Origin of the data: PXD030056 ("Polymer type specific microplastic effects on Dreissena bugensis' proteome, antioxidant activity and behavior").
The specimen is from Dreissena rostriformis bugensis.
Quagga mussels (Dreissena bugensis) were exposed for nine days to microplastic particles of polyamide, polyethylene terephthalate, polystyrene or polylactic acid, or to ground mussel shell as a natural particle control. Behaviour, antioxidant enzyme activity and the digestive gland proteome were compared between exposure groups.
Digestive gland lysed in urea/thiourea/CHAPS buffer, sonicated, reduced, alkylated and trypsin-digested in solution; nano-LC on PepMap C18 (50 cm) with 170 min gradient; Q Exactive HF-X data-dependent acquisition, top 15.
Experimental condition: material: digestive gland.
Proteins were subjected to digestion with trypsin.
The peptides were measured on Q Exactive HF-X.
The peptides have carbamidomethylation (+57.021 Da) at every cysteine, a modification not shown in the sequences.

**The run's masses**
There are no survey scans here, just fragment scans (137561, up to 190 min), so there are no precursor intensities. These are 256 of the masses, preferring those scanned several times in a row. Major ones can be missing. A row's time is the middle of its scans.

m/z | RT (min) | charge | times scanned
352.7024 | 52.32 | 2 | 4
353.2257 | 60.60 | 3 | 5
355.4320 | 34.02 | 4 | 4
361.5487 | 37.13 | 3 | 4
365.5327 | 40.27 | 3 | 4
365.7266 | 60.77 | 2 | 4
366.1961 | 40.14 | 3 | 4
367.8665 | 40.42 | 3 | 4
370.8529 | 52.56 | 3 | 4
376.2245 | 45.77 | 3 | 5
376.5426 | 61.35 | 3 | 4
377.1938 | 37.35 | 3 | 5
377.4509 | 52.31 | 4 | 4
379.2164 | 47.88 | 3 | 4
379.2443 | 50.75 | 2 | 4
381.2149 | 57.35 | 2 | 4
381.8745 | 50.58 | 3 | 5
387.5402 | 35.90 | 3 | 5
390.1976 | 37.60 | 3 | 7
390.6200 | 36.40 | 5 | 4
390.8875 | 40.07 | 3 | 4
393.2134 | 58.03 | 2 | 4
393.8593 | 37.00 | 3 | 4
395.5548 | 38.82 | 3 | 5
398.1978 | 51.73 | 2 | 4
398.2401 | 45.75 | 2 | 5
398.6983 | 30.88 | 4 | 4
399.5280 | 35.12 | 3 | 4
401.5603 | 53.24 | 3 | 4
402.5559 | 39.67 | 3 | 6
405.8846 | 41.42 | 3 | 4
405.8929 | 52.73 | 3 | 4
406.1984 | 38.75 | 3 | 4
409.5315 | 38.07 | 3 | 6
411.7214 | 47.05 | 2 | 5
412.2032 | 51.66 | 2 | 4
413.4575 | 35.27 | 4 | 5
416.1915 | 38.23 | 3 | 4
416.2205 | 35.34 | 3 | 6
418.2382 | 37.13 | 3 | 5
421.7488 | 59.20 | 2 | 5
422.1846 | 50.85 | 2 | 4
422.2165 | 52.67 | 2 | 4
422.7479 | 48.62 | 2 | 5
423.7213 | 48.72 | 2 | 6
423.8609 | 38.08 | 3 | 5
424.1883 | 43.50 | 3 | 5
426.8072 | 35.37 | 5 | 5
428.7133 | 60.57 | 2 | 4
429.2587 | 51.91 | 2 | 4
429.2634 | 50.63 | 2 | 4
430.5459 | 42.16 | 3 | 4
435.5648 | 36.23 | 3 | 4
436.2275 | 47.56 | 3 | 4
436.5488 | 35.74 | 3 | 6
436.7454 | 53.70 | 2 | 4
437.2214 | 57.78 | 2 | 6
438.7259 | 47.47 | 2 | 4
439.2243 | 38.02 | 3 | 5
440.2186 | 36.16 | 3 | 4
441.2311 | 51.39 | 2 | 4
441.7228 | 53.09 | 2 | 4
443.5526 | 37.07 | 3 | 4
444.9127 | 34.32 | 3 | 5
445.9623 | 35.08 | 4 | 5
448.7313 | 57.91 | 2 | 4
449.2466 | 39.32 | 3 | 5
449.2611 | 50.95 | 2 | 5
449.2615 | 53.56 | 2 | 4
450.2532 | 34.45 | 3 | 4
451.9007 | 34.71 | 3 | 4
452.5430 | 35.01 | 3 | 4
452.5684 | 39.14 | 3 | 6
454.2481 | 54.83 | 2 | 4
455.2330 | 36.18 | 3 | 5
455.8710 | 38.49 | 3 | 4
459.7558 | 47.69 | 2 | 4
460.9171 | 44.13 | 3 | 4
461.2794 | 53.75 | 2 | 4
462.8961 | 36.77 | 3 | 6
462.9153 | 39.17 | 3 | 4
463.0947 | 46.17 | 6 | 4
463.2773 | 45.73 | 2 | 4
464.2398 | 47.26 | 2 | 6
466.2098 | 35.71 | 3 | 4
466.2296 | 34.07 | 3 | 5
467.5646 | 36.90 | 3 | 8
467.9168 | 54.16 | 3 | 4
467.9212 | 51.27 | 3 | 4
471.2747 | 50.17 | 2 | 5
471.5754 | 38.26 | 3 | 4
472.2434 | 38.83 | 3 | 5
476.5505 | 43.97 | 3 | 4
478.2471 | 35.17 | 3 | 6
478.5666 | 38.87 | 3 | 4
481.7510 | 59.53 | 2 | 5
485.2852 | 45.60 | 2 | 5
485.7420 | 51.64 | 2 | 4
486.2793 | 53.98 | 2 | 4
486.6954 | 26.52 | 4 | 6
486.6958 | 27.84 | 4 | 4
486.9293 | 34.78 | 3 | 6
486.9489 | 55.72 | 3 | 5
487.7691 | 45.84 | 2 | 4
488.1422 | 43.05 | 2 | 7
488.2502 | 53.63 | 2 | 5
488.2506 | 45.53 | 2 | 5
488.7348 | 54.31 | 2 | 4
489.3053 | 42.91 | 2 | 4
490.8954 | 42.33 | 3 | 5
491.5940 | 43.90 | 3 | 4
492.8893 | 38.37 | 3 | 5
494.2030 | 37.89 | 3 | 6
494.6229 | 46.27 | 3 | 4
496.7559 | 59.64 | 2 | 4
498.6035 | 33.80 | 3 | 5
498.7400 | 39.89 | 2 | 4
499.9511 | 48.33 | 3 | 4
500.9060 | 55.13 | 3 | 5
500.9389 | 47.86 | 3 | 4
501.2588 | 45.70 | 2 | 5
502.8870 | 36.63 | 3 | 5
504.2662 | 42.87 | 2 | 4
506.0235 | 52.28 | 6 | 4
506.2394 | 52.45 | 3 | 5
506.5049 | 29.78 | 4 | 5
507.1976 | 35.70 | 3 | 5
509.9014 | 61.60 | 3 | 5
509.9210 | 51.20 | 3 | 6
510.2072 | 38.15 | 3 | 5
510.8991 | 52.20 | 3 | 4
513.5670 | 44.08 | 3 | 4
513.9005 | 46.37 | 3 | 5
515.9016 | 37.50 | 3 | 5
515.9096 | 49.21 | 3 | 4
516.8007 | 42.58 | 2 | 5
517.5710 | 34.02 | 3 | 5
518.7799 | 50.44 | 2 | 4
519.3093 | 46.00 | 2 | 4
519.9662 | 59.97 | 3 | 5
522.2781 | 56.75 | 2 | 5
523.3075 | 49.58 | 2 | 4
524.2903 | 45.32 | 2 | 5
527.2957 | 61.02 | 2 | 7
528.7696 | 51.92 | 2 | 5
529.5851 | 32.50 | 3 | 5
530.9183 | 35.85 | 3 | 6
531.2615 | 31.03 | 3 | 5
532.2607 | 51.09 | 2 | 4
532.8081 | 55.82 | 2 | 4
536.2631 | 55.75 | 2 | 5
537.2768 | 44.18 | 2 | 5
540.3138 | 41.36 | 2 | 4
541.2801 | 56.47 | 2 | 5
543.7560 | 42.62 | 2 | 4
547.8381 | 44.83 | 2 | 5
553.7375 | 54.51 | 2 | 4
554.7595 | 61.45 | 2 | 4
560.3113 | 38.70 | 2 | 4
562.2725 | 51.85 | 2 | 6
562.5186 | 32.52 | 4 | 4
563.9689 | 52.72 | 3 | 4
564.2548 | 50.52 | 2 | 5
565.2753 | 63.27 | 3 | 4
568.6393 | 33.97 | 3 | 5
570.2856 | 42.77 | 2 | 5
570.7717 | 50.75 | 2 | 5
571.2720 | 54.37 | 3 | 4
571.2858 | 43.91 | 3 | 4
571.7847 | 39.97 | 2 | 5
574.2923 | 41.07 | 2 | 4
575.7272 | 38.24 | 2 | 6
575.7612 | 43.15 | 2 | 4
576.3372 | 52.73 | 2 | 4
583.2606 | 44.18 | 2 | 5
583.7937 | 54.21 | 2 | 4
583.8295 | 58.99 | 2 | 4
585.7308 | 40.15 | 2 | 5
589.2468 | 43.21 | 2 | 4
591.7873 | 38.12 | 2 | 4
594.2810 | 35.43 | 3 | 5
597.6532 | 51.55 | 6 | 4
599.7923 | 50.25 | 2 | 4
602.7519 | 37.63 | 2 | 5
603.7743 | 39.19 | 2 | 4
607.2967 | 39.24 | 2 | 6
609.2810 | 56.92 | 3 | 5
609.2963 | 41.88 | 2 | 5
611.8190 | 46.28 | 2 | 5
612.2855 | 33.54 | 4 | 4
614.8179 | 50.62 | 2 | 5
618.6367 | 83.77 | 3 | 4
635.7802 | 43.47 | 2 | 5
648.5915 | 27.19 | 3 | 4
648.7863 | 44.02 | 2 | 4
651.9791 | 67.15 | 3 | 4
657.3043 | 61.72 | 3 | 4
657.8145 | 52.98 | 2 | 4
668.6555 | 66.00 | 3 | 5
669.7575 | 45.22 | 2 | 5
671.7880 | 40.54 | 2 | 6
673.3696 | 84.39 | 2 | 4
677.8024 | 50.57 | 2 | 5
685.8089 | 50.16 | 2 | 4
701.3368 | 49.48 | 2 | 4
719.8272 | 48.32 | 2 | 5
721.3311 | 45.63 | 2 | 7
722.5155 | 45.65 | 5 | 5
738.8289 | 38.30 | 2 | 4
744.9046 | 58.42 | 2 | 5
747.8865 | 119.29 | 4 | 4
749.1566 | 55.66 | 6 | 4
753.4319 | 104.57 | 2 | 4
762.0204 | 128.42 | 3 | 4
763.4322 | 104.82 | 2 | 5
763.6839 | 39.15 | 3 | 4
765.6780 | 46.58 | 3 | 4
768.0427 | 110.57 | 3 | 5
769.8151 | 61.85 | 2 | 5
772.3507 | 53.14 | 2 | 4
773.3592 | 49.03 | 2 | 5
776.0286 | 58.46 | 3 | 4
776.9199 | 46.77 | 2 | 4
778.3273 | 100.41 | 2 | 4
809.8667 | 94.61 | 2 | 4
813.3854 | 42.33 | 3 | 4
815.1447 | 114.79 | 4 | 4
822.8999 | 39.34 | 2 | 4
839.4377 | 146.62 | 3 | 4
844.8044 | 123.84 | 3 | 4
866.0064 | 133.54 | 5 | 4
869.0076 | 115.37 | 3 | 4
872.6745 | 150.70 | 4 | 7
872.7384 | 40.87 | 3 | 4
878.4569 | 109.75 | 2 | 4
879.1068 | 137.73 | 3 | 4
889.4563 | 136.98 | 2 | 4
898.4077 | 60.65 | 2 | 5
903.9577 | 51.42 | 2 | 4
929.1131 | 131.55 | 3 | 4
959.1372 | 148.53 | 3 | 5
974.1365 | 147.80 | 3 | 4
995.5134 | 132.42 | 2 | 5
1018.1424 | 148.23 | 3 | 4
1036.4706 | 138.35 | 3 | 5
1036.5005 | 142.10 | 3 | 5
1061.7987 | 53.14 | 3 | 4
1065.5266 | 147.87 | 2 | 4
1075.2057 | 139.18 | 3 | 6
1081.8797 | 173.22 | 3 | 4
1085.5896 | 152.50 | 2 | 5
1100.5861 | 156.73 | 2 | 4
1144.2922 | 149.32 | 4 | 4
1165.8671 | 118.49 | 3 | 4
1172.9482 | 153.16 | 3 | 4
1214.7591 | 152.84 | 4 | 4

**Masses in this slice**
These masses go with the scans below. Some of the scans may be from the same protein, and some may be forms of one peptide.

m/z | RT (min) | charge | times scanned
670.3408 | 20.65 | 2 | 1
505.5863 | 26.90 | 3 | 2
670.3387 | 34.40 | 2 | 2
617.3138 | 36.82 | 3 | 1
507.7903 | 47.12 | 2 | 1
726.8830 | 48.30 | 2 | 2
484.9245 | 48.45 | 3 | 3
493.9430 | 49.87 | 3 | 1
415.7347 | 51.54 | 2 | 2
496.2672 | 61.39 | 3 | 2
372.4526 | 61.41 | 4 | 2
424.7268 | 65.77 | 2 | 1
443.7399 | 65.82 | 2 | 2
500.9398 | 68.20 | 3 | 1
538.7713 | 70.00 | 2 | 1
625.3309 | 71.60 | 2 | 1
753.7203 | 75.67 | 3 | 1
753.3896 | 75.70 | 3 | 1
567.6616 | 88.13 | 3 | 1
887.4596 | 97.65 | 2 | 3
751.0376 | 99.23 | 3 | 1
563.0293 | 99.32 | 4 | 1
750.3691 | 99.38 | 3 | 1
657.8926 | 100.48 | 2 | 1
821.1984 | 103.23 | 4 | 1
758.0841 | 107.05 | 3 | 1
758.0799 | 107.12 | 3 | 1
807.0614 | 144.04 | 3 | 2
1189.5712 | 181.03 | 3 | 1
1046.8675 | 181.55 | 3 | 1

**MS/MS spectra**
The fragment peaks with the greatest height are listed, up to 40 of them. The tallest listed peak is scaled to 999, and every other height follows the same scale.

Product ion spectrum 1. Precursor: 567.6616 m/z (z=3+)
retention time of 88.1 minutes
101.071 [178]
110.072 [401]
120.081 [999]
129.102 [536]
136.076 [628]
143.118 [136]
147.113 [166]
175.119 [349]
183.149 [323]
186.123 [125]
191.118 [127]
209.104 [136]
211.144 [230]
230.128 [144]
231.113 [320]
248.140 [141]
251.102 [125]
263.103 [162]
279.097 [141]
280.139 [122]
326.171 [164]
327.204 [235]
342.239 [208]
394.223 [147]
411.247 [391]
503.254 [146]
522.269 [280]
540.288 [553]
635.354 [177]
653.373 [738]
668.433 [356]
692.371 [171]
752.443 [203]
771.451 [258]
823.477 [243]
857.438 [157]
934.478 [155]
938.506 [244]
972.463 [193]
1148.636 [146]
Assignments: y3 = 342.239 | y6 = 668.433 | b2 = 209.104 | b3 = 280.139 | b5 = 522.269 | b6 = 635.354 | b7 = 692.371 | b9 = 934.478 | imm(Q) = 101.071 | imm(H) = 110.072
Likeliest peptide: AHALELGNQVPTKPIL (prob. 99%)
From: Oxaloacetate tautomerase FAHD1, mitochondrial (DPMN_168173, A0A9D4IWZ7, Dreissena polymorpha)

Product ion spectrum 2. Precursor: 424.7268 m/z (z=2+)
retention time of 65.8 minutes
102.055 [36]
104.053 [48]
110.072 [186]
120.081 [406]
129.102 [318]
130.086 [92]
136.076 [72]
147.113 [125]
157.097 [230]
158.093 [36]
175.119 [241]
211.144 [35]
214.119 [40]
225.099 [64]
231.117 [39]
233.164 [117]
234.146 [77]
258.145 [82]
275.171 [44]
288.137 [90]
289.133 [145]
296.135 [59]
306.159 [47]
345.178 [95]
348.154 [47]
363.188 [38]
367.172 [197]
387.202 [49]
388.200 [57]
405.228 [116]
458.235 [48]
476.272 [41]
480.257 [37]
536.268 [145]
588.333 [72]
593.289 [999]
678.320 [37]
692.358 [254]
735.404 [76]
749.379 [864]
Assignments: y1 = 175.119 | y2 = 306.159 | y3 = 405.228 | y4 = 536.268 | y5 = 593.289 | y6 = 692.358 | y7 = 749.379 | b2 = 157.097 | y1-NH3 = 158.093 | y2-NH3 = 289.133 | y3-NH3 = 388.200 | a2 = 129.102 | internal-GVG = 214.119 | internal-MV = 231.117 | internal-VGM = 288.137 | imm(M) = 104.053
Likeliest peptide: VGVGMVMR (prob. 99%)
From: Cytosolic fatty-acid binding proteins domain-containing protein (DPMN_015002, A0A9D4S5S5, Dreissena polymorpha)

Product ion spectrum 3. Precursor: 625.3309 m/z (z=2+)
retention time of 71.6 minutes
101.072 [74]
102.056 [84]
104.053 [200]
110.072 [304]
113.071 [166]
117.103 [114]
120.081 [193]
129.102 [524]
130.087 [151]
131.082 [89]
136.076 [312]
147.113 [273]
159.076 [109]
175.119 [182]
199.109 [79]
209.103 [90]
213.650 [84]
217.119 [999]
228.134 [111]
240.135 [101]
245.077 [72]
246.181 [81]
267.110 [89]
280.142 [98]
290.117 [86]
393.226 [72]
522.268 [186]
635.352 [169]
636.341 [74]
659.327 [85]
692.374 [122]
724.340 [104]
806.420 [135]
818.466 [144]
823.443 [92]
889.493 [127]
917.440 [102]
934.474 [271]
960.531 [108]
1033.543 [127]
Against scan 1, this peptide measures about 451.32 Da lighter. Shared peaks include that scan's b2, b3, b5, b6, b7 and b9. Moved by the same mass: that scan's y6 to 217.119 (y2 here).
Assignments: y2 = 217.119 | b2 = 209.103 | b3 = 280.142 | b4 = 393.226 | b5 = 522.268 | b6 = 635.352 | b7 = 692.374 | b8 = 806.420 | b9 = 934.474 | b10 = 1033.543 | y1-H2O = 102.056 | y2-H2O = 199.109 | internal-QV = 228.134 | imm(Q) = 101.072 | imm(H) = 110.072
Likeliest peptide: AHALELGNQVPT (prob. 99%)
From: Oxaloacetate tautomerase FAHD1, mitochondrial (DPMN_168173, A0A9D4IWZ7, Dreissena polymorpha)

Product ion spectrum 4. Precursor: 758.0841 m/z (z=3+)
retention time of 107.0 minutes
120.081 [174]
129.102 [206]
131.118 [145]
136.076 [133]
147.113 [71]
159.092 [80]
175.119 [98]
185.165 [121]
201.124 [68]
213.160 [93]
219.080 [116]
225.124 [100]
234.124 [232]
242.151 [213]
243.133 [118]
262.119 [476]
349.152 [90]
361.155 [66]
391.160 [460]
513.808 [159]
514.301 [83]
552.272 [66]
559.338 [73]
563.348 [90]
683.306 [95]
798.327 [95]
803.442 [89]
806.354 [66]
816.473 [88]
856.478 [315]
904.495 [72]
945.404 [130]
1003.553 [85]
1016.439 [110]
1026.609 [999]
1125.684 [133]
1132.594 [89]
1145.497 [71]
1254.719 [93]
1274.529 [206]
Assignments: y1 = 147.113 | y7 = 803.442 | y8 = 904.495 | y9 = 1003.553 | y10 = 1132.594 | b2 = 219.080 | b4 = 361.155 | y1-H2O = 129.102 | a3 = 262.119 | imm(W) = 159.092
Likeliest peptide: M(ox)AAAIKPTQVIEVTGNSWVIK (prob. 90%)
From: Cytosolic fatty-acid binding proteins domain-containing protein (DPMN_015002, A0A9D4S5S5, Dreissena polymorpha)
Likely co-fragmented peptide: NFEVPIKEWVVR [z=2] - y1 = 175.119 | b3 = 391.160 | y4 = 559.338 | y6 = 816.473 | y8 = 1026.609 | y9 = 1125.684 | y10 = 1254.719

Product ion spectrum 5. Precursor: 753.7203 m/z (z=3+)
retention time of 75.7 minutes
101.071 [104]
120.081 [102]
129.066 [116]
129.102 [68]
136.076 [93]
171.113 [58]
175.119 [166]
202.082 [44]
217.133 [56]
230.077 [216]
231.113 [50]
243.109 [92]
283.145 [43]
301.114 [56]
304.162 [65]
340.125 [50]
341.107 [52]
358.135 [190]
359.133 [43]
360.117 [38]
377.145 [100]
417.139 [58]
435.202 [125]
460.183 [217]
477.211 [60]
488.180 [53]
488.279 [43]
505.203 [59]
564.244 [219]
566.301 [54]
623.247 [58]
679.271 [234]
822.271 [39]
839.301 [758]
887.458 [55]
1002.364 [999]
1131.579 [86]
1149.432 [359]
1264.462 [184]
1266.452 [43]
Assignments: y4 = 488.279 | y8 = 887.458 | y10 = 1131.579 | b2 = 171.113 | y1-H2O = 129.102 | imm(Q) = 101.071 | imm(F) = 120.081
Likeliest peptide: VAANKGEIGDATPFNDAVNVQK isolated at M+1 (prob. 60%)
From: DNA-directed RNA polymerase subunit beta (DPMN_167038, A0A9D4EY13, Dreissena polymorpha), if the peptide is right

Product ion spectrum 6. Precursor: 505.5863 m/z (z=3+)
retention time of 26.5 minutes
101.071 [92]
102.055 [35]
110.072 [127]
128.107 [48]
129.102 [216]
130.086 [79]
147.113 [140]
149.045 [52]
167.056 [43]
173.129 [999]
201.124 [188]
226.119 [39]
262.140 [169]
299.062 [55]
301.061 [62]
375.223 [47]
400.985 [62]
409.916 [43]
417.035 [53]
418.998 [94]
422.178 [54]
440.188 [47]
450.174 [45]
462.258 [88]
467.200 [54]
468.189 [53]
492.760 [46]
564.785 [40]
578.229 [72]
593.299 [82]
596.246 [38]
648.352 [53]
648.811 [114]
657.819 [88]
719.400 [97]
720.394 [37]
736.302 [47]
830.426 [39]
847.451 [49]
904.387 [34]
Assignments: none made
Likeliest peptide: unidentified

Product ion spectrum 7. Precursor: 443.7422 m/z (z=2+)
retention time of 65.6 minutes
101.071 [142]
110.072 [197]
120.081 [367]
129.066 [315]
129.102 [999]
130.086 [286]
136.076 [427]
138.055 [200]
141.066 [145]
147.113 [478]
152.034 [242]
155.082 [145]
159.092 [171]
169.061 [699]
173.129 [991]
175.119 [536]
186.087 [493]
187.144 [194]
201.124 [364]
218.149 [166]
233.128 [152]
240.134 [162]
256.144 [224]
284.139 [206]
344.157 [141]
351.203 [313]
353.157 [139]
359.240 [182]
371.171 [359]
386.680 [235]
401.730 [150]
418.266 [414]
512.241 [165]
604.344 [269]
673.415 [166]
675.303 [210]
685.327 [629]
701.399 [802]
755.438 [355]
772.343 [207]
Assignments: y1 = 147.113 | y2 = 218.149 | y4 = 418.266 | y5 = 604.344 | y6 = 701.399 | y6^2 = 351.203 | b2 = 186.087 | y1-H2O = 129.102 | y1-NH3 = 130.086 | y2-NH3 = 201.124 | b2-NH3 = 169.061 | internal-PWS = 371.171 | imm(Q) = 101.071 | imm(W) = 159.092
Likeliest peptide: GQPWSLAK (prob. 99%)
From: Oxaloacetate tautomerase FAHD1, mitochondrial (DPMN_168173, A0A9D4IWZ7, Dreissena polymorpha)

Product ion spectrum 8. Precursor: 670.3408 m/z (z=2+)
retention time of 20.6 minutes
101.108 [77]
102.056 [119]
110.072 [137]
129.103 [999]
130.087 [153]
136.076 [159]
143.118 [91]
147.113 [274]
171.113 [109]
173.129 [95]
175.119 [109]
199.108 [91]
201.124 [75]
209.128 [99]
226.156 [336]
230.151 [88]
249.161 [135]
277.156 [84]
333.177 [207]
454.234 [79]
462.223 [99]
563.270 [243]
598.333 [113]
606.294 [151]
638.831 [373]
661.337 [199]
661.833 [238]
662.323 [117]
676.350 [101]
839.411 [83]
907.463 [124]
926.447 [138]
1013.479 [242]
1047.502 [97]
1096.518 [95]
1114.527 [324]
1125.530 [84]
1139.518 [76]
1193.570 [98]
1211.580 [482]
Assignments: y1 = 147.113 | y3 = 333.177 | y4 = 462.223 | y5 = 563.270 | y6 = 676.350 | y7 = 839.411 | y8 = 926.447 | y9 = 1013.479 | y10 = 1114.527 | y11 = 1211.580 | y11^2 = 606.294 | b2 = 226.156 | b11 = 1193.570 | y1-H2O = 129.103 | y1-NH3 = 130.087 | y10-H2O = 1096.518 | b2-NH3 = 209.128 | b10-NH3 = 1047.502 | a1 = 101.108 | p-H2O^2 = 661.337 | p-NH3^2 = 661.833 | internal-PT-CO = 171.113 | internal-PT = 199.108 | internal-YI-CO = 249.161 | internal-YI = 277.156 | imm(E) = 102.056 | imm(Y) = 136.076
Likeliest peptide: KPTSSYITEGEK (prob. 99%)
From: Oxaloacetate tautomerase FAHD1, mitochondrial (DPMN_168173, A0A9D4IWZ7, Dreissena polymorpha)

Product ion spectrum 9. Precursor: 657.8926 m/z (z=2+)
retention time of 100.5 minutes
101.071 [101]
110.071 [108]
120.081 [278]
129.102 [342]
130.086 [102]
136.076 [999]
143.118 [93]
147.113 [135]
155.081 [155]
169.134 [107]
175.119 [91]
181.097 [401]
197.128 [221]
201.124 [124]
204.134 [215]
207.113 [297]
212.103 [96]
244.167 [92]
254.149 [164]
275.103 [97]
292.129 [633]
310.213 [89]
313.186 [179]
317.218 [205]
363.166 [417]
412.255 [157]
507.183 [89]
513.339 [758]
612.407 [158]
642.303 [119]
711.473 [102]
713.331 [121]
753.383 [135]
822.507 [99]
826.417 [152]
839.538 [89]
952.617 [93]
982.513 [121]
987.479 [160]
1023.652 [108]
Assignments: none made
Likeliest peptide: unidentified

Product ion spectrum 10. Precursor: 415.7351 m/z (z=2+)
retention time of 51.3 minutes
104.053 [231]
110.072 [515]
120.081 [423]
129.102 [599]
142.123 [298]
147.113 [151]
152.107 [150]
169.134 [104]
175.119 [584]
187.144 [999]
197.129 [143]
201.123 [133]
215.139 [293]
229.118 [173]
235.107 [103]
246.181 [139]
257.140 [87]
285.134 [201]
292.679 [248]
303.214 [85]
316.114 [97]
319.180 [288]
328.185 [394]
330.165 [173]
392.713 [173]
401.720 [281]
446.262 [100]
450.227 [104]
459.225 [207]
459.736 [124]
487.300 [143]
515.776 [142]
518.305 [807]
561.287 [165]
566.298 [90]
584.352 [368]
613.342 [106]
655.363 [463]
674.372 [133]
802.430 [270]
Assignments: none made
Likeliest peptide: not identified

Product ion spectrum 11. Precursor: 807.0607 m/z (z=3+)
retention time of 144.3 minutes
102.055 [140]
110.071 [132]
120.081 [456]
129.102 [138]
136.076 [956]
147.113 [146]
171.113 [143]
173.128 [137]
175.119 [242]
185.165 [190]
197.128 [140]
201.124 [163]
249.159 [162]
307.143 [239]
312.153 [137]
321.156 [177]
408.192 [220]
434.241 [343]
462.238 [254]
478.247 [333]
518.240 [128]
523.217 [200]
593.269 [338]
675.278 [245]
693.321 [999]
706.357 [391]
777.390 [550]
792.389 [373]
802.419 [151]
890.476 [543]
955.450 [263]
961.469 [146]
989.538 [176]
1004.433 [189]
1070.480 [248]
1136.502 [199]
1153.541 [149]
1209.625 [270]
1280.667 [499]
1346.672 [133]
Assignments: y1 = 175.119 | y4 = 478.247 | y5 = 593.269 | y6 = 706.357 | y7 = 777.390 | y8 = 890.476 | y9 = 989.538 | y11 = 1209.625 | y12 = 1280.667 | y21^2 = 1153.541 | b2 = 201.124 | b3-H2O = 312.153 | a2 = 173.128 | internal-VA = 171.113 | imm(E) = 102.055 | imm(H) = 110.071 | imm(Y) = 136.076
Likeliest peptide: ISEQEAMNHVAGYVLALDMTAR (prob. 99%)
From: Oxaloacetate tautomerase FAHD1, mitochondrial (DPMN_168173, A0A9D4IWZ7, Dreissena polymorpha)

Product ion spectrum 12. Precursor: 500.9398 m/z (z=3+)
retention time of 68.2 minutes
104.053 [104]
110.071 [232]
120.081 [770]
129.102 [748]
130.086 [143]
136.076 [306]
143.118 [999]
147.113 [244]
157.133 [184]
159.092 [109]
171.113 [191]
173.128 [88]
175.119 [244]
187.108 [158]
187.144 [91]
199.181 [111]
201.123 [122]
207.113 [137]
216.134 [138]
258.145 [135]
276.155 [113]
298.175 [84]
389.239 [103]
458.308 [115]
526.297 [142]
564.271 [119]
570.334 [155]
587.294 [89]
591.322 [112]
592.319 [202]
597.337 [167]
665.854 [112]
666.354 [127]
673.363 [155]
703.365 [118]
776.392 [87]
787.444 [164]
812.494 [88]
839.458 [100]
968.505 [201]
Assignments: y1 = 147.113 | y2 = 276.155 | y3 = 389.239 | y4 = 526.297 | y5 = 597.337 | y7 = 839.458 | y8 = 968.505 | y10^2 = 592.319 | y11^2 = 665.854 | b2 = 171.113 | y1-H2O = 129.102 | y1-NH3 = 130.086 | y2-H2O = 258.145 | a2 = 143.118 | internal-SK = 216.134 | imm(H) = 110.071 | imm(F) = 120.081 | y11^2 13C = 666.354
Likeliest peptide: GLFSKEE(me)VAHIEK (prob. 80%); alternatively GLFSKE(me)EVAHIEK (prob. 5%)
Too few site-determining ions to place the modification firmly.
From: Uncharacterized protein (DPMN_149074, A0A9D4FAR2, Dreissena polymorpha)

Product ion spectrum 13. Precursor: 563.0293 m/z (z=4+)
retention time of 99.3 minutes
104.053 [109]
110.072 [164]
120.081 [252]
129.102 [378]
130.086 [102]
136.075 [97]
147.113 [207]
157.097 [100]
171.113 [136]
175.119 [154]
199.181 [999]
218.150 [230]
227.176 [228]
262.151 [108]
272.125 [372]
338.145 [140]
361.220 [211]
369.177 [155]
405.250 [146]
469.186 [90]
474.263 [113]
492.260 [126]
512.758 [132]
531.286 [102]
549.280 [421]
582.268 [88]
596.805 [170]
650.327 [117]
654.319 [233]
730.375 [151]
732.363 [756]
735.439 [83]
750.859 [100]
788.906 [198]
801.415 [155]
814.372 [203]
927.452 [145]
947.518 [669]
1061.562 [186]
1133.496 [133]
Assignments: y1 = 175.119 | y4 = 492.260 | y5 = 549.280 | y6 = 650.327 | b3 = 338.145 | b4 = 469.186 | b5 = 582.268 | b13^2 = 750.859 | y7-NH3 = 732.363 | internal-GVD = 272.125 | internal-PGVD = 369.177 | imm(M) = 104.053 | imm(H) = 110.072
Likeliest peptide: EAHMILWNHPGVDVTGM(ox)VAR (prob. 90%)
From: Uncharacterized protein (DPMN_149074, A0A9D4FAR2, Dreissena polymorpha)

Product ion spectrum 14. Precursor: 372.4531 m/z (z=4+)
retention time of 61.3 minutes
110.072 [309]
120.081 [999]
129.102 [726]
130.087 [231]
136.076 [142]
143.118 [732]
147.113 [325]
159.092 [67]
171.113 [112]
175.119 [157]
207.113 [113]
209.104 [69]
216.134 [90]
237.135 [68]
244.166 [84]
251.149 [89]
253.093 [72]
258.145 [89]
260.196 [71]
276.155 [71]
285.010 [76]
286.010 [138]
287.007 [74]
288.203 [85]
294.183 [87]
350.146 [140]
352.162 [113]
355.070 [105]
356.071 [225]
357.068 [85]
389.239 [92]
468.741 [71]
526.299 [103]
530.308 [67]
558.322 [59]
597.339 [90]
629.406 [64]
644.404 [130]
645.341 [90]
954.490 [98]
Assignments: y1 = 147.113 | y2 = 276.155 | y3 = 389.239 | y4 = 526.299 | y5 = 597.339 | y8 = 954.490 | b2 = 171.113 | y1-H2O = 129.102 | y1-NH3 = 130.087 | y2-H2O = 258.145 | y8-H2O^2 = 468.741 | a2 = 143.118 | internal-AH = 209.104 | internal-SK = 216.134 | internal-HI = 251.149 | imm(H) = 110.072 | imm(F) = 120.081
Likeliest peptide: GLFSKEEVAHIEK (prob. 99%)
From: Uncharacterized protein (DPMN_149074, A0A9D4FAR2, Dreissena polymorpha)

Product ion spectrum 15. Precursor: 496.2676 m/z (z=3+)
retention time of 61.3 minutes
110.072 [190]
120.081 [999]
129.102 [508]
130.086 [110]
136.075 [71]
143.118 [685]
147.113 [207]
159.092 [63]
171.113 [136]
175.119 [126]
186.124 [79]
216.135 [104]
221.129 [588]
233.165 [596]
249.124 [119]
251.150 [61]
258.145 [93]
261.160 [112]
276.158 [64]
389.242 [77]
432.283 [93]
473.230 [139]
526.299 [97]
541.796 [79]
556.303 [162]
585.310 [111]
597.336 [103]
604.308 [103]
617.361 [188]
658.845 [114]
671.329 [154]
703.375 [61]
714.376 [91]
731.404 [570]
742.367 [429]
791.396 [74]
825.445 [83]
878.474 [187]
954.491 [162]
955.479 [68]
The same neutral mass as scan 14, in a different charge state and at about the same time. Recurring here: scan 14's b2, y1, y2, y3, y4, y5 and y8.
Assignments: y1 = 147.113 | y2 = 276.158 | y3 = 389.242 | y4 = 526.299 | y5 = 597.336 | y7 = 825.445 | y8 = 954.491 | y9^2 = 541.796 | y10^2 = 585.310 | y11^2 = 658.845 | b2 = 171.113 | b7 = 791.396 | y1-H2O = 129.102 | y1-NH3 = 130.086 | y2-H2O = 258.145 | a2 = 143.118 | internal-SK = 216.135 | internal-LF-CO = 233.165 | internal-HI = 251.150 | internal-LF = 261.160 | imm(H) = 110.072 | imm(F) = 120.081
Likeliest peptide: GLFSKEEVAHIEK (prob. 99%)
From: Uncharacterized protein (DPMN_149074, A0A9D4FAR2, Dreissena polymorpha)

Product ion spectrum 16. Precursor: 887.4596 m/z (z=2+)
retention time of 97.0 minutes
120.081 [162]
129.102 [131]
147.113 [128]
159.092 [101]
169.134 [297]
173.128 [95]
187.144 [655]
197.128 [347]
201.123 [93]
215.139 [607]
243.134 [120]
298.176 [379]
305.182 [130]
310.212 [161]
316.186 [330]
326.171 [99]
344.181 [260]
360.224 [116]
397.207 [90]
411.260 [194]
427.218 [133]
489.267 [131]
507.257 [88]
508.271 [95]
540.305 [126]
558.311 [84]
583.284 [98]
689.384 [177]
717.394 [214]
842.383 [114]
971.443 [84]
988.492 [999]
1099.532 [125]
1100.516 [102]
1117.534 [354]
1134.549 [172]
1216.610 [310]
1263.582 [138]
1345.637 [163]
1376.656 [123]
Assignments: y1 = 147.113 | y6 = 689.384 | y12 = 1345.637 | b2 = 215.139 | b3 = 316.186 | y1-H2O = 129.102 | b2-H2O = 197.128 | b3-H2O = 298.176 | b4-H2O = 411.260 | a2 = 187.144
Likeliest peptide: TLTLPISDDELE(me)GTQK (prob. 35%)
From: DNA-directed RNA polymerase subunit beta (DPMN_167038, A0A9D4EY13, Dreissena polymorpha), if the peptide is right

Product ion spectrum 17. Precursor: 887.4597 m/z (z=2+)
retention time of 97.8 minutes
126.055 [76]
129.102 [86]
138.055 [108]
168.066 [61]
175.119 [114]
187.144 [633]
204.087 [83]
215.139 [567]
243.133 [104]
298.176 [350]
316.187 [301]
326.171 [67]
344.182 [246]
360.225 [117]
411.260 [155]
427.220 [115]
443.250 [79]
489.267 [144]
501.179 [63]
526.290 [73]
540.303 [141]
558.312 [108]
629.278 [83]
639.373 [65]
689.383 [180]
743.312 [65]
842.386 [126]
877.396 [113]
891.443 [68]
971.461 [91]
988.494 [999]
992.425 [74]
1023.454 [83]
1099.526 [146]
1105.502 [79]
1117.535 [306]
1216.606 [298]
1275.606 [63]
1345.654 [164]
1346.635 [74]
Assignments: y6 = 689.383 | y12 = 1345.654 | b2 = 215.139 | b3 = 316.187 | y1-H2O = 129.102 | b3-H2O = 298.176 | b4-H2O = 411.260 | a2 = 187.144
Likeliest peptide: TLTLPISDDELE(me)GTQK (prob. 35%)
From: DNA-directed RNA polymerase subunit beta (DPMN_167038, A0A9D4EY13, Dreissena polymorpha), if the peptide is right

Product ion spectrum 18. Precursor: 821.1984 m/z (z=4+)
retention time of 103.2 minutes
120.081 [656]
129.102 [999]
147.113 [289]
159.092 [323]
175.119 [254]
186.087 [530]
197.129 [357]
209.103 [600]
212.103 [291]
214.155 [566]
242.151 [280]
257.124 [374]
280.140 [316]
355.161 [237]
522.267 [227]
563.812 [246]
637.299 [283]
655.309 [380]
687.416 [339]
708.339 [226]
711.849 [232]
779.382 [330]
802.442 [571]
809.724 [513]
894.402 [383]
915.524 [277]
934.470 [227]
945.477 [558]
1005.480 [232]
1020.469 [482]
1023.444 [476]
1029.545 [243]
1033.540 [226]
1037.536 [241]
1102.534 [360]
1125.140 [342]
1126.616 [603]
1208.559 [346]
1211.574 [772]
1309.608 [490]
Relative to scan 1, this peptide measures about 1580.80 Da heavier. Recurring here: that scan's b2, b3, b5 and b9.
Assignments: y1 = 147.113 | y11 = 1211.574 | y20^2 = 1125.140 | b2 = 209.103 | b3 = 280.140 | b5 = 522.267 | b9 = 934.470 | b10 = 1033.540 | b17^2 = 915.524 | y1-H2O = 129.102 | imm(F) = 120.081
Likeliest peptide: AHALELGNQVPTKPILFLKPTSSYITEGEK (prob. 90%)
From: Oxaloacetate tautomerase FAHD1, mitochondrial (DPMN_168173, A0A9D4IWZ7, Dreissena polymorpha)

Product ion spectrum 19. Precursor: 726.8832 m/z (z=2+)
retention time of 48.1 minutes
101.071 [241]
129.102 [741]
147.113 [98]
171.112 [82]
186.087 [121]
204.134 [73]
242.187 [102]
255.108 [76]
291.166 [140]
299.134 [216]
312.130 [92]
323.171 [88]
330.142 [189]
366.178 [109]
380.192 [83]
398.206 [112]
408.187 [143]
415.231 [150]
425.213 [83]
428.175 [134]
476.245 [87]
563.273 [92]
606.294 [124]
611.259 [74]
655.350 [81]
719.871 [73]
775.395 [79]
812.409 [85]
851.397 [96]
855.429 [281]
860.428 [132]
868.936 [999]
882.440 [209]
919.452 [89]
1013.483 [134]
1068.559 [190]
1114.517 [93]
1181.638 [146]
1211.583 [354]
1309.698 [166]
Against scan 8, this peptide measures about 113.08 Da heavier. The peaks in common include that scan's y1, y5, y9, y10, y11 and y11^2.
Assignments: y1 = 147.113 | y5 = 563.273 | y9 = 1013.483 | y10 = 1114.517 | y11 = 1211.583 | y11^2 = 606.294 | b2 = 242.187 | y1-H2O = 129.102
Likeliest peptide: LKPTSSYITEGEK (prob. 90%)
From: Oxaloacetate tautomerase FAHD1, mitochondrial (DPMN_168173, A0A9D4IWZ7, Dreissena polymorpha)

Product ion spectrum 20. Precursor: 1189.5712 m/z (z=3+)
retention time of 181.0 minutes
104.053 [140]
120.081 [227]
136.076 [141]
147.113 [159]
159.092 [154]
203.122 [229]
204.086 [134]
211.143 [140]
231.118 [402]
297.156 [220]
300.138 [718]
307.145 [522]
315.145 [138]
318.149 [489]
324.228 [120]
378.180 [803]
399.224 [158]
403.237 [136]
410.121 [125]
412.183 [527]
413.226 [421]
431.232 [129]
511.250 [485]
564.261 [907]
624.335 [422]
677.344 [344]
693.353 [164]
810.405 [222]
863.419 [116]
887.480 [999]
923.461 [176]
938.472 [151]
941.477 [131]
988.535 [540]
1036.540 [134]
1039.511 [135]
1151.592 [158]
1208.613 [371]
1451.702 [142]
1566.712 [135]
Assignments: y1 = 147.113 | y2 = 307.145 | y3 = 378.180 | y4 = 564.261 | y5 = 677.344 | y7 = 887.480 | y8 = 988.535 | y9 = 1151.592 | y10 = 1208.613 | y12 = 1451.702 | b2 = 231.118 | b3 = 318.149 | b4 = 431.232 | b9 = 941.477 | b3-H2O = 300.138 | b4-H2O = 413.226 | b9-H2O = 923.461 | a2 = 203.122 | a4 = 403.237 | internal-IP = 211.143 | internal-PAQ = 297.156 | internal-WQ = 315.145 | internal-PLL = 324.228 | internal-PAQD = 412.183 | internal-PAQDV = 511.250 | internal-PAQDVI = 624.335 | imm(M) = 104.053 | imm(Y) = 136.076 | imm(W) = 159.092
Likeliest peptide: MVSIPAQDVIWQTMATEVDNEGYTPLLWACK (prob. 99%)
From: Uncharacterized protein (DPMN_097158, A0A9D4LB83, Dreissena polymorpha)

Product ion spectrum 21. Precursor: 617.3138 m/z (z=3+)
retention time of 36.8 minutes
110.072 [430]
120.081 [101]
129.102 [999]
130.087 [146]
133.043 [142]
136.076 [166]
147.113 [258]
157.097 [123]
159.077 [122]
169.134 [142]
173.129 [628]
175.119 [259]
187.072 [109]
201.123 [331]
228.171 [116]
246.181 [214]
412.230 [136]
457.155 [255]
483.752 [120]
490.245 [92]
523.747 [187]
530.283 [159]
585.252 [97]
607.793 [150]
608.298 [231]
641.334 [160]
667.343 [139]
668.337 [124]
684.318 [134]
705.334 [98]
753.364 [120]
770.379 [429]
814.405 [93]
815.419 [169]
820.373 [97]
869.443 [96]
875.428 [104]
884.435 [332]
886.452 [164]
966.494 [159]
Assignments: y1 = 147.113 | y3 = 412.230 | y5 = 641.334 | y6 = 770.379 | y7 = 869.443 | y8 = 966.494 | y8^2 = 483.752 | b2 = 201.123 | b8 = 884.435 | y1-H2O = 129.102 | y1-NH3 = 130.087 | a2 = 173.129 | internal-VK = 228.171 | internal-PDED = 457.155 | imm(H) = 110.072
Likeliest peptide: TVVKPDEDPVETQHQK (prob. 90%)
From: DNA-directed RNA polymerase subunit beta (DPMN_167038, A0A9D4EY13, Dreissena polymorpha)

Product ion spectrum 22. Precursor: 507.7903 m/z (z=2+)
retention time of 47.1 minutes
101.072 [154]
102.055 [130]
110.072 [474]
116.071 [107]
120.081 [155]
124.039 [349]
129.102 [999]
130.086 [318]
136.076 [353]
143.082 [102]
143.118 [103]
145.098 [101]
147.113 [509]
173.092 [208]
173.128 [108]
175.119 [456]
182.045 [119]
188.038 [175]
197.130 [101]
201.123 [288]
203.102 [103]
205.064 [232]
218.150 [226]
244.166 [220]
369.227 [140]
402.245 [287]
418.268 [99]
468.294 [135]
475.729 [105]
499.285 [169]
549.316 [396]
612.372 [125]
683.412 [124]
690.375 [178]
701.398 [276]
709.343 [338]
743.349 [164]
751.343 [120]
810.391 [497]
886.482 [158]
Compared with scan 7, the neutral mass is about 128.10 Da heavier. Recurring here: that scan's y1, y2, y4 and y6.
Assignments: y1 = 147.113 | y2 = 218.150 | y4 = 418.268 | y6 = 701.398 | y8 = 886.482 | y1-H2O = 129.102 | y1-NH3 = 130.086 | y2-NH3 = 201.123 | imm(Q) = 101.072
Likeliest peptide: KGQPWSLAK (prob. 99%)
From: Oxaloacetate tautomerase FAHD1, mitochondrial (DPMN_168173, A0A9D4IWZ7, Dreissena polymorpha)
Likely co-fragmented peptide: GM(ox)TCFGAVR [z=2] - y1 = 175.119 | b2 = 205.064 | y4 = 402.245 | y5 = 549.316 | y6 = 709.343 | y7 = 810.391

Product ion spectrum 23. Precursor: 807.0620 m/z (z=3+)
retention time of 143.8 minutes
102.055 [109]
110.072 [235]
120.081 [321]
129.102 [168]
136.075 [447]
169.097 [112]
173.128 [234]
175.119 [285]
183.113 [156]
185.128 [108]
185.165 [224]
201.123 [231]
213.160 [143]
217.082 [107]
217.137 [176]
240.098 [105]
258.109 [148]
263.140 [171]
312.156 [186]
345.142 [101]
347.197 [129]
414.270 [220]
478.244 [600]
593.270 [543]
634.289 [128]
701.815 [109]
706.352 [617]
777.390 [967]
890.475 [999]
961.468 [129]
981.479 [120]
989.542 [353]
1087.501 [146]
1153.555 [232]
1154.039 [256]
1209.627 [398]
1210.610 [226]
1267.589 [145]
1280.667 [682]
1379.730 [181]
Same precursor as scan 11. Recurring here: that scan's y5, y6, y7, y8, y9, y11, y12 and y21^2.
Assignments: y1 = 175.119 | y4 = 478.244 | y5 = 593.270 | y6 = 706.352 | y7 = 777.390 | y8 = 890.475 | y9 = 989.542 | y11 = 1209.627 | y12 = 1280.667 | y13 = 1379.730 | y18^2 = 981.479 | y21^2 = 1153.555 | b2 = 201.123 | b12^2 = 634.289 | b2-H2O = 183.113 | b3-H2O = 312.156 | a2 = 173.128 | internal-LA = 185.128 | internal-VL-CO = 185.165 | internal-VL = 213.160 | internal-SE = 217.082 | internal-EQ-H2O = 240.098 | internal-EQ = 258.109 | internal-YV = 263.140 | internal-SEQ = 345.142 | imm(E) = 102.055 | imm(H) = 110.072 | imm(Y) = 136.075
Likeliest peptide: ISEQEAMNHVAGYVLALDMTAR (prob. 99%)
From: Oxaloacetate tautomerase FAHD1, mitochondrial (DPMN_168173, A0A9D4IWZ7, Dreissena polymorpha)

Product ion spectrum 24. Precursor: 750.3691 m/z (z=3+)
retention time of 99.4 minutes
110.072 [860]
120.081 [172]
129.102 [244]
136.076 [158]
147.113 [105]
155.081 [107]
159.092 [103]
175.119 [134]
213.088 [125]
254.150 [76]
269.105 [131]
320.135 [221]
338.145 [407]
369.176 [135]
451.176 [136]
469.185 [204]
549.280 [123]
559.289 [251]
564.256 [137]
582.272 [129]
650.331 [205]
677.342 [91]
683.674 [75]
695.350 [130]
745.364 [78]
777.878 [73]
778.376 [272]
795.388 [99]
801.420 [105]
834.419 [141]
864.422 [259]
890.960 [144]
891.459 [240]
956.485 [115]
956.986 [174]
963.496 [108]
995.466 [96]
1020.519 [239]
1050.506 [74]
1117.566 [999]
Same neutral mass as scan 13, at another charge and at about the same time. The peaks in common include scan 13's b3, b4, b5, y1, y5 and y6.
Assignments: y1 = 175.119 | y5 = 549.280 | y6 = 650.331 | y8 = 864.422 | y9 = 963.496 | y10 = 1020.519 | y11 = 1117.566 | y11^2 = 559.289 | y14^2 = 777.878 | y15^2 = 834.419 | y16^2 = 890.960 | y17^2 = 956.485 | y18^3 = 683.674 | b3 = 338.145 | b4 = 469.185 | b5 = 582.272 | b6 = 695.350 | b8 = 995.466 | b3-H2O = 320.135 | b4-H2O = 451.176 | b5-H2O = 564.256 | b6-H2O = 677.342 | internal-PG = 155.081 | internal-PGV = 254.150 | internal-HM = 269.105 | internal-PGVD = 369.176 | imm(H) = 110.072 | imm(W) = 159.092 | y16^2 13C = 891.459 | y17^2 13C = 956.986
Likeliest peptide: EAHMILWNHPGVDVTGM(ox)VAR (prob. 99%)
From: Uncharacterized protein (DPMN_149074, A0A9D4FAR2, Dreissena polymorpha)

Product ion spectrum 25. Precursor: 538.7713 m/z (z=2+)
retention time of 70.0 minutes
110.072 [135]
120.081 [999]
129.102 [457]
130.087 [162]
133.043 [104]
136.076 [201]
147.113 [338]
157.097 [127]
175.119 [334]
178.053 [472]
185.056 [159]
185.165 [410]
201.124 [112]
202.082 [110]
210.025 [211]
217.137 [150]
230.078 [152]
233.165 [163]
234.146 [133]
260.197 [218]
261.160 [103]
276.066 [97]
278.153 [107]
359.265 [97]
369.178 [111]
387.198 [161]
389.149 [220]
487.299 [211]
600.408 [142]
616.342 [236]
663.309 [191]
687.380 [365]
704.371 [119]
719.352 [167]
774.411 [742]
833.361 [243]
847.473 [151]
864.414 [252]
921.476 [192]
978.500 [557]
Assignments: y1 = 147.113 | y2 = 260.197 | y3 = 359.265 | y5 = 600.408 | y7 = 847.473 | b2 = 230.078 | y1-H2O = 129.102 | y1-NH3 = 130.087 | a2 = 202.082 | imm(C(cam)) = 133.043
Likeliest peptide: DNSCLQVLK (prob. 90%)
From: Uncharacterized protein (DPMN_149074, A0A9D4FAR2, Dreissena polymorpha)

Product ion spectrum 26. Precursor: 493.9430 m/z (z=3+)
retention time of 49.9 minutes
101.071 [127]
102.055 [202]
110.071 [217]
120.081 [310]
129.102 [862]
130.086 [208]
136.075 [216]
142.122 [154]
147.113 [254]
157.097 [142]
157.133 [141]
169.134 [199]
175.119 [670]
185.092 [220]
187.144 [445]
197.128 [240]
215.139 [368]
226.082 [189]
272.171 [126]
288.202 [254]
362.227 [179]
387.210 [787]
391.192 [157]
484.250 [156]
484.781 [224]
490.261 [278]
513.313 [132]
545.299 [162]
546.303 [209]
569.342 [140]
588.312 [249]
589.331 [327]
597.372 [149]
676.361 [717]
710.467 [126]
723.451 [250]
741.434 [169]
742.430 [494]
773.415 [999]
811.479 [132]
Assignments: none made
Likeliest peptide: unidentified

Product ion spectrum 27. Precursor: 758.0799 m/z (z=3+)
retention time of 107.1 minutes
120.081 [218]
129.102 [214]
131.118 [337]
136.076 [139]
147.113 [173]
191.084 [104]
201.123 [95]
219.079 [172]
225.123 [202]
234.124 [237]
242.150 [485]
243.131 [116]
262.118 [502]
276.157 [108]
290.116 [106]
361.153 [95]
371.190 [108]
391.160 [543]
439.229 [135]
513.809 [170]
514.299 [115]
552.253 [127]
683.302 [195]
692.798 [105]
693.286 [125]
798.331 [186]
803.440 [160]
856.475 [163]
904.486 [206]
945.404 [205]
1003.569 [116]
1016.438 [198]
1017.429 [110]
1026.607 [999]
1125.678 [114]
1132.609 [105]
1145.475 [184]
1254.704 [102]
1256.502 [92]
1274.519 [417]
The same precursor as scan 4 and at about the same time. Shared peaks include that scan's b2, b4, y1, y7, y8 and y10.
Assignments: y1 = 147.113 | y7 = 803.440 | y8 = 904.486 | y10 = 1132.609 | b2 = 219.079 | b3 = 290.116 | b4 = 361.153 | y1-H2O = 129.102 | a2 = 191.084 | a3 = 262.118
Likeliest peptide: M(ox)AAAIKPTQVIEVTGNSWVIK (prob. 90%)
From: Cytosolic fatty-acid binding proteins domain-containing protein (DPMN_015002, A0A9D4S5S5, Dreissena polymorpha)

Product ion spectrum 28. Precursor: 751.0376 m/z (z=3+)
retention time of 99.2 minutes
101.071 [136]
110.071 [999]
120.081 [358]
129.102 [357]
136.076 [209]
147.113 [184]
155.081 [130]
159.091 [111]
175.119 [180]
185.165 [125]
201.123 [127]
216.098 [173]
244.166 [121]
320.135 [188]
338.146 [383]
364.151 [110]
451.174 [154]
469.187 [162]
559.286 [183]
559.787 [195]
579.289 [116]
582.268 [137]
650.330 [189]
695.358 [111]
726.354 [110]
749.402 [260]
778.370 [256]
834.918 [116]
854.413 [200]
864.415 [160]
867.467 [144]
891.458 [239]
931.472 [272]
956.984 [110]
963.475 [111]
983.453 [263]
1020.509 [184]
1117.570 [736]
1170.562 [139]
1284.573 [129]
Assignments: y1 = 175.119 | y6 = 650.330 | y7 = 749.402 | y8 = 864.415 | y9 = 963.475 | y10 = 1020.509 | y11 = 1117.570 | y11^2 = 559.286 | y14^2 = 778.370 | y15^2 = 834.918 | y16^2 = 891.458 | y17^2 = 956.984 | b3 = 338.146 | b4 = 469.187 | b5 = 582.268 | b6 = 695.358 | b3-H2O = 320.135 | b4-H2O = 451.174 | internal-PG = 155.081 | internal-VT = 201.123 | imm(H) = 110.071 | imm(W) = 159.091 | y11^2 13C = 559.787
Likeliest peptide: EAHMILWN(deam)HPGVDVTGM(ox)VAR isolated at M+1 (prob. 90%)
From: Uncharacterized protein (DPMN_149074, A0A9D4FAR2, Dreissena polymorpha)

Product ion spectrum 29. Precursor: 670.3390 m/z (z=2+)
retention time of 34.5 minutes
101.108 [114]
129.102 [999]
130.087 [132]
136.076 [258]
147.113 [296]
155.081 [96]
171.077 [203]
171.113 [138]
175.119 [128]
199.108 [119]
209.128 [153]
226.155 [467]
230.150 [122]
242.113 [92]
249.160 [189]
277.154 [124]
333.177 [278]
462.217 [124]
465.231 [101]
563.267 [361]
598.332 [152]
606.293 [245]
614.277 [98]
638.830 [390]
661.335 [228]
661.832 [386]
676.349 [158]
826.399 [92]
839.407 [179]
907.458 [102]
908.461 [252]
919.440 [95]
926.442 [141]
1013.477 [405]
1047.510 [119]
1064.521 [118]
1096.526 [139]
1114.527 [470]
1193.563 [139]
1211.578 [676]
The same precursor as scan 8, but 14 min later. Recurring here: that scan's y5, y6, y7, y8, y9, y10, y11 and y11^2.
Assignments: y1 = 147.113 | y3 = 333.177 | y4 = 462.217 | y5 = 563.267 | y6 = 676.349 | y7 = 839.407 | y8 = 926.442 | y9 = 1013.477 | y10 = 1114.527 | y11 = 1211.578 | y11^2 = 606.293 | b2 = 226.155 | b10 = 1064.521 | b11 = 1193.563 | y1-H2O = 129.102 | y1-NH3 = 130.087 | y10-H2O = 1096.526 | b2-NH3 = 209.128 | b10-NH3 = 1047.510 | a1 = 101.108 | p-H2O^2 = 661.335 | p-NH3^2 = 661.832 | internal-PT-CO = 171.113 | internal-PT = 199.108 | internal-YI-CO = 249.160 | internal-YI = 277.154 | internal-SYIT = 465.231 | imm(Y) = 136.076
Likeliest peptide: KPTSSYITEGEK (prob. 99%)
From: Oxaloacetate tautomerase FAHD1, mitochondrial (DPMN_168173, A0A9D4IWZ7, Dreissena polymorpha)

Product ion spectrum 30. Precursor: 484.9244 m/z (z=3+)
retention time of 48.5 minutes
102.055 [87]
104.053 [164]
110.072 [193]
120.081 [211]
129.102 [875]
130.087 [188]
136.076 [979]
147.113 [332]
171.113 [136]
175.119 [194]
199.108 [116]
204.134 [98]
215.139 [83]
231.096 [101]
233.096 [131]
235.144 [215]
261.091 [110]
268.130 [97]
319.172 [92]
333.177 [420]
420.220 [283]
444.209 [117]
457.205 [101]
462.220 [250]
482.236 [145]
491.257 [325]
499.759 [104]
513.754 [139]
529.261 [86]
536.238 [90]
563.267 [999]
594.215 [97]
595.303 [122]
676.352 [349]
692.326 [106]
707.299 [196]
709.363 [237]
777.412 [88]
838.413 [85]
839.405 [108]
Against scan 8, this peptide measures about 113.08 Da heavier. The peaks in common include that scan's y1, y3, y4, y5 and y6.
Assignments: y1 = 147.113 | y3 = 333.177 | y4 = 462.220 | y5 = 563.267 | y6 = 676.352 | b7 = 777.412 | y1-H2O = 129.102 | y1-NH3 = 130.087 | y4-H2O = 444.209 | internal-PT-CO = 171.113 | internal-PT = 199.108 | internal-IT = 215.139 | internal-TE = 231.096 | internal-PTSSY = 536.238 | imm(E) = 102.055 | imm(Y) = 136.076
Likeliest peptide: LKPTSSYITEGEK (prob. 99%)
From: Oxaloacetate tautomerase FAHD1, mitochondrial (DPMN_168173, A0A9D4IWZ7, Dreissena polymorpha)

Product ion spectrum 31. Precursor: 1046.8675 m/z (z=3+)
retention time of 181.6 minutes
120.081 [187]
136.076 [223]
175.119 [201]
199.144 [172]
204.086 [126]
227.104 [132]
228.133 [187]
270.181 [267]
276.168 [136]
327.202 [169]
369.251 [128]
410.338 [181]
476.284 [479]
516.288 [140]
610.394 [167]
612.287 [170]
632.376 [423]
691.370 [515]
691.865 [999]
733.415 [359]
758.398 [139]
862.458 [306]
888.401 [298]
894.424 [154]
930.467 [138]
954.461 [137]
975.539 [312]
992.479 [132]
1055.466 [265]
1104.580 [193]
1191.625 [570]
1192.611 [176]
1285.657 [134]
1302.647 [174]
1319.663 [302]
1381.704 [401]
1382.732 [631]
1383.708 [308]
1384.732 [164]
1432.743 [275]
Assignments: none made
Likeliest peptide: no confident match

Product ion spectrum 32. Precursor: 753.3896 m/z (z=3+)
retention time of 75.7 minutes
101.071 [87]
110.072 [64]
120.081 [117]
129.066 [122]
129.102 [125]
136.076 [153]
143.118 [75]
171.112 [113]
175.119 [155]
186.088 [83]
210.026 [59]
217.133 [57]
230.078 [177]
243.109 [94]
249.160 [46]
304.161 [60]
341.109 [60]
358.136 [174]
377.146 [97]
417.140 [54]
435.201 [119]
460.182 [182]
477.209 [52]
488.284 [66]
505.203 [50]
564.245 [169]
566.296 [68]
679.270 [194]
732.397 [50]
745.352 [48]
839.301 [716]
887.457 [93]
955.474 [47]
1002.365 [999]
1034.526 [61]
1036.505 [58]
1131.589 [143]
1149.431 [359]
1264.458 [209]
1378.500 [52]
Assignments: y4 = 488.284 | y8 = 887.457 | y9 = 1034.526 | y10 = 1131.589 | y10^2 = 566.296 | b2 = 171.112 | b10 = 955.474 | y1-H2O = 129.102 | a2 = 143.118 | imm(Q) = 101.071 | imm(F) = 120.081
Likeliest peptide: VAANKGEIGDATPFNDAVNVQK (prob. 90%)
From: DNA-directed RNA polymerase subunit beta (DPMN_167038, A0A9D4EY13, Dreissena polymorpha)
Likely co-fragmented peptide: GANDFYCDEMER [z=2] - b2 = 129.066 | y1 = 175.119 | b3 = 243.109 | y2 = 304.161 | b4 = 358.136 | y3 = 435.201 | b5 = 505.203 | y4 = 564.245 | y5 = 679.270 | y6 = 839.301 | y7 = 1002.365 | y8 = 1149.431 | y9 = 1264.458 | y10 = 1378.500

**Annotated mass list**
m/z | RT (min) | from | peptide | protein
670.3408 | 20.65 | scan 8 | KPTSSYITEGEK | Oxaloacetate tautomerase FAHD1, mitochondrial (A0A9D4IWZ7)
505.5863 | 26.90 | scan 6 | unknown | -
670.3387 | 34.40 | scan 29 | KPTSSYITEGEK | Oxaloacetate tautomerase FAHD1, mitochondrial (A0A9D4IWZ7)
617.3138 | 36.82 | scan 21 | TVVKPDEDPVETQHQK | DNA-directed RNA polymerase subunit beta (A0A9D4EY13)
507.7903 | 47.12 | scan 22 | KGQPWSLAK | Oxaloacetate tautomerase FAHD1, mitochondrial (A0A9D4IWZ7)
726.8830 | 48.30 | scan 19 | LKPTSSYITEGEK | Oxaloacetate tautomerase FAHD1, mitochondrial (A0A9D4IWZ7)
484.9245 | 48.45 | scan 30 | LKPTSSYITEGEK | Oxaloacetate tautomerase FAHD1, mitochondrial (A0A9D4IWZ7)
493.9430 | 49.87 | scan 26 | unknown | -
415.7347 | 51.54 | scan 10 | unknown | -
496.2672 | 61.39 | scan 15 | GLFSKEEVAHIEK | Uncharacterized protein (A0A9D4FAR2)
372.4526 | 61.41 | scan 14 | GLFSKEEVAHIEK | Uncharacterized protein (A0A9D4FAR2)
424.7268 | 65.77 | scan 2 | VGVGMVMR | Cytosolic fatty-acid binding proteins domain-containing protein (A0A9D4S5S5)
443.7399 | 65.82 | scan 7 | GQPWSLAK | Oxaloacetate tautomerase FAHD1, mitochondrial (A0A9D4IWZ7)
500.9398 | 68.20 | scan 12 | GLFSKEE(me)VAHIEK (site uncertain) | Uncharacterized protein (A0A9D4FAR2)
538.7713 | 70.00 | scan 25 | DNSCLQVLK | Uncharacterized protein (A0A9D4FAR2)
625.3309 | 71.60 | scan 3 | AHALELGNQVPT | Oxaloacetate tautomerase FAHD1, mitochondrial (A0A9D4IWZ7)
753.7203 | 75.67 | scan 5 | VAANKGEIGDATPFNDAVNVQK isolated at M+1 (uncertain) | DNA-directed RNA polymerase subunit beta (A0A9D4EY13), if the peptide is right
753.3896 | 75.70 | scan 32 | VAANKGEIGDATPFNDAVNVQK | DNA-directed RNA polymerase subunit beta (A0A9D4EY13)
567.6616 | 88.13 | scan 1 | AHALELGNQVPTKPIL | Oxaloacetate tautomerase FAHD1, mitochondrial (A0A9D4IWZ7)
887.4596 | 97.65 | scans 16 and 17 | TLTLPISDDELE(me)GTQK (only a guess) | DNA-directed RNA polymerase subunit beta (A0A9D4EY13), if the peptide is right
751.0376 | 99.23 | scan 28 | EAHMILWN(deam)HPGVDVTGM(ox)VAR isolated at M+1 | Uncharacterized protein (A0A9D4FAR2)
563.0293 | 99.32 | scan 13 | EAHMILWNHPGVDVTGM(ox)VAR | Uncharacterized protein (A0A9D4FAR2)
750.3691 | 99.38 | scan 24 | EAHMILWNHPGVDVTGM(ox)VAR | Uncharacterized protein (A0A9D4FAR2)
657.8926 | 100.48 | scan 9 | unknown | -
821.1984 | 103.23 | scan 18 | AHALELGNQVPTKPILFLKPTSSYITEGEK | Oxaloacetate tautomerase FAHD1, mitochondrial (A0A9D4IWZ7)
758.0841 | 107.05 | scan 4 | M(ox)AAAIKPTQVIEVTGNSWVIK | Cytosolic fatty-acid binding proteins domain-containing protein (A0A9D4S5S5)
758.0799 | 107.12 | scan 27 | M(ox)AAAIKPTQVIEVTGNSWVIK | Cytosolic fatty-acid binding proteins domain-containing protein (A0A9D4S5S5)
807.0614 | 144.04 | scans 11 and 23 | ISEQEAMNHVAGYVLALDMTAR | Oxaloacetate tautomerase FAHD1, mitochondrial (A0A9D4IWZ7)
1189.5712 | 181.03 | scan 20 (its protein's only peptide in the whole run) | MVSIPAQDVIWQTMATEVDNEGYTPLLWACK | Uncharacterized protein (A0A9D4LB83) (rests on one peptide)
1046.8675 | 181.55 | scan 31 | unknown | -

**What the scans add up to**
- Scans 1, 3, 7, 8, 11, 18, 19, 22, 23, 29 and 30: 8 peptides of Oxaloacetate tautomerase FAHD1, mitochondrial (DPMN_168173, A0A9D4IWZ7, Dreissena polymorpha). These scans cover residues 24-53, 80-101 and 110-118 of its 217 residues.
- Scans 2, 4 and 27: 2 peptides of Cytosolic fatty-acid binding proteins domain-containing protein (DPMN_015002, A0A9D4S5S5, Dreissena polymorpha). These scans cover residues 24-31 and 33-53 of its 132 residues.
- Scans 12, 13, 14, 15, 24, 25 and 28: 3 peptides of Uncharacterized protein (DPMN_149074, A0A9D4FAR2, Dreissena polymorpha). These scans cover residues 71-83, 104-123 and 189-197 of its 327 residues.
- Scans 21 and 32: 2 peptides of DNA-directed RNA polymerase subunit beta (DPMN_167038, A0A9D4EY13, Dreissena polymorpha). These scans cover residues 134-149 and 992-1013 of its 1177 residues. Scans 5, 16 and 17 may belong here too.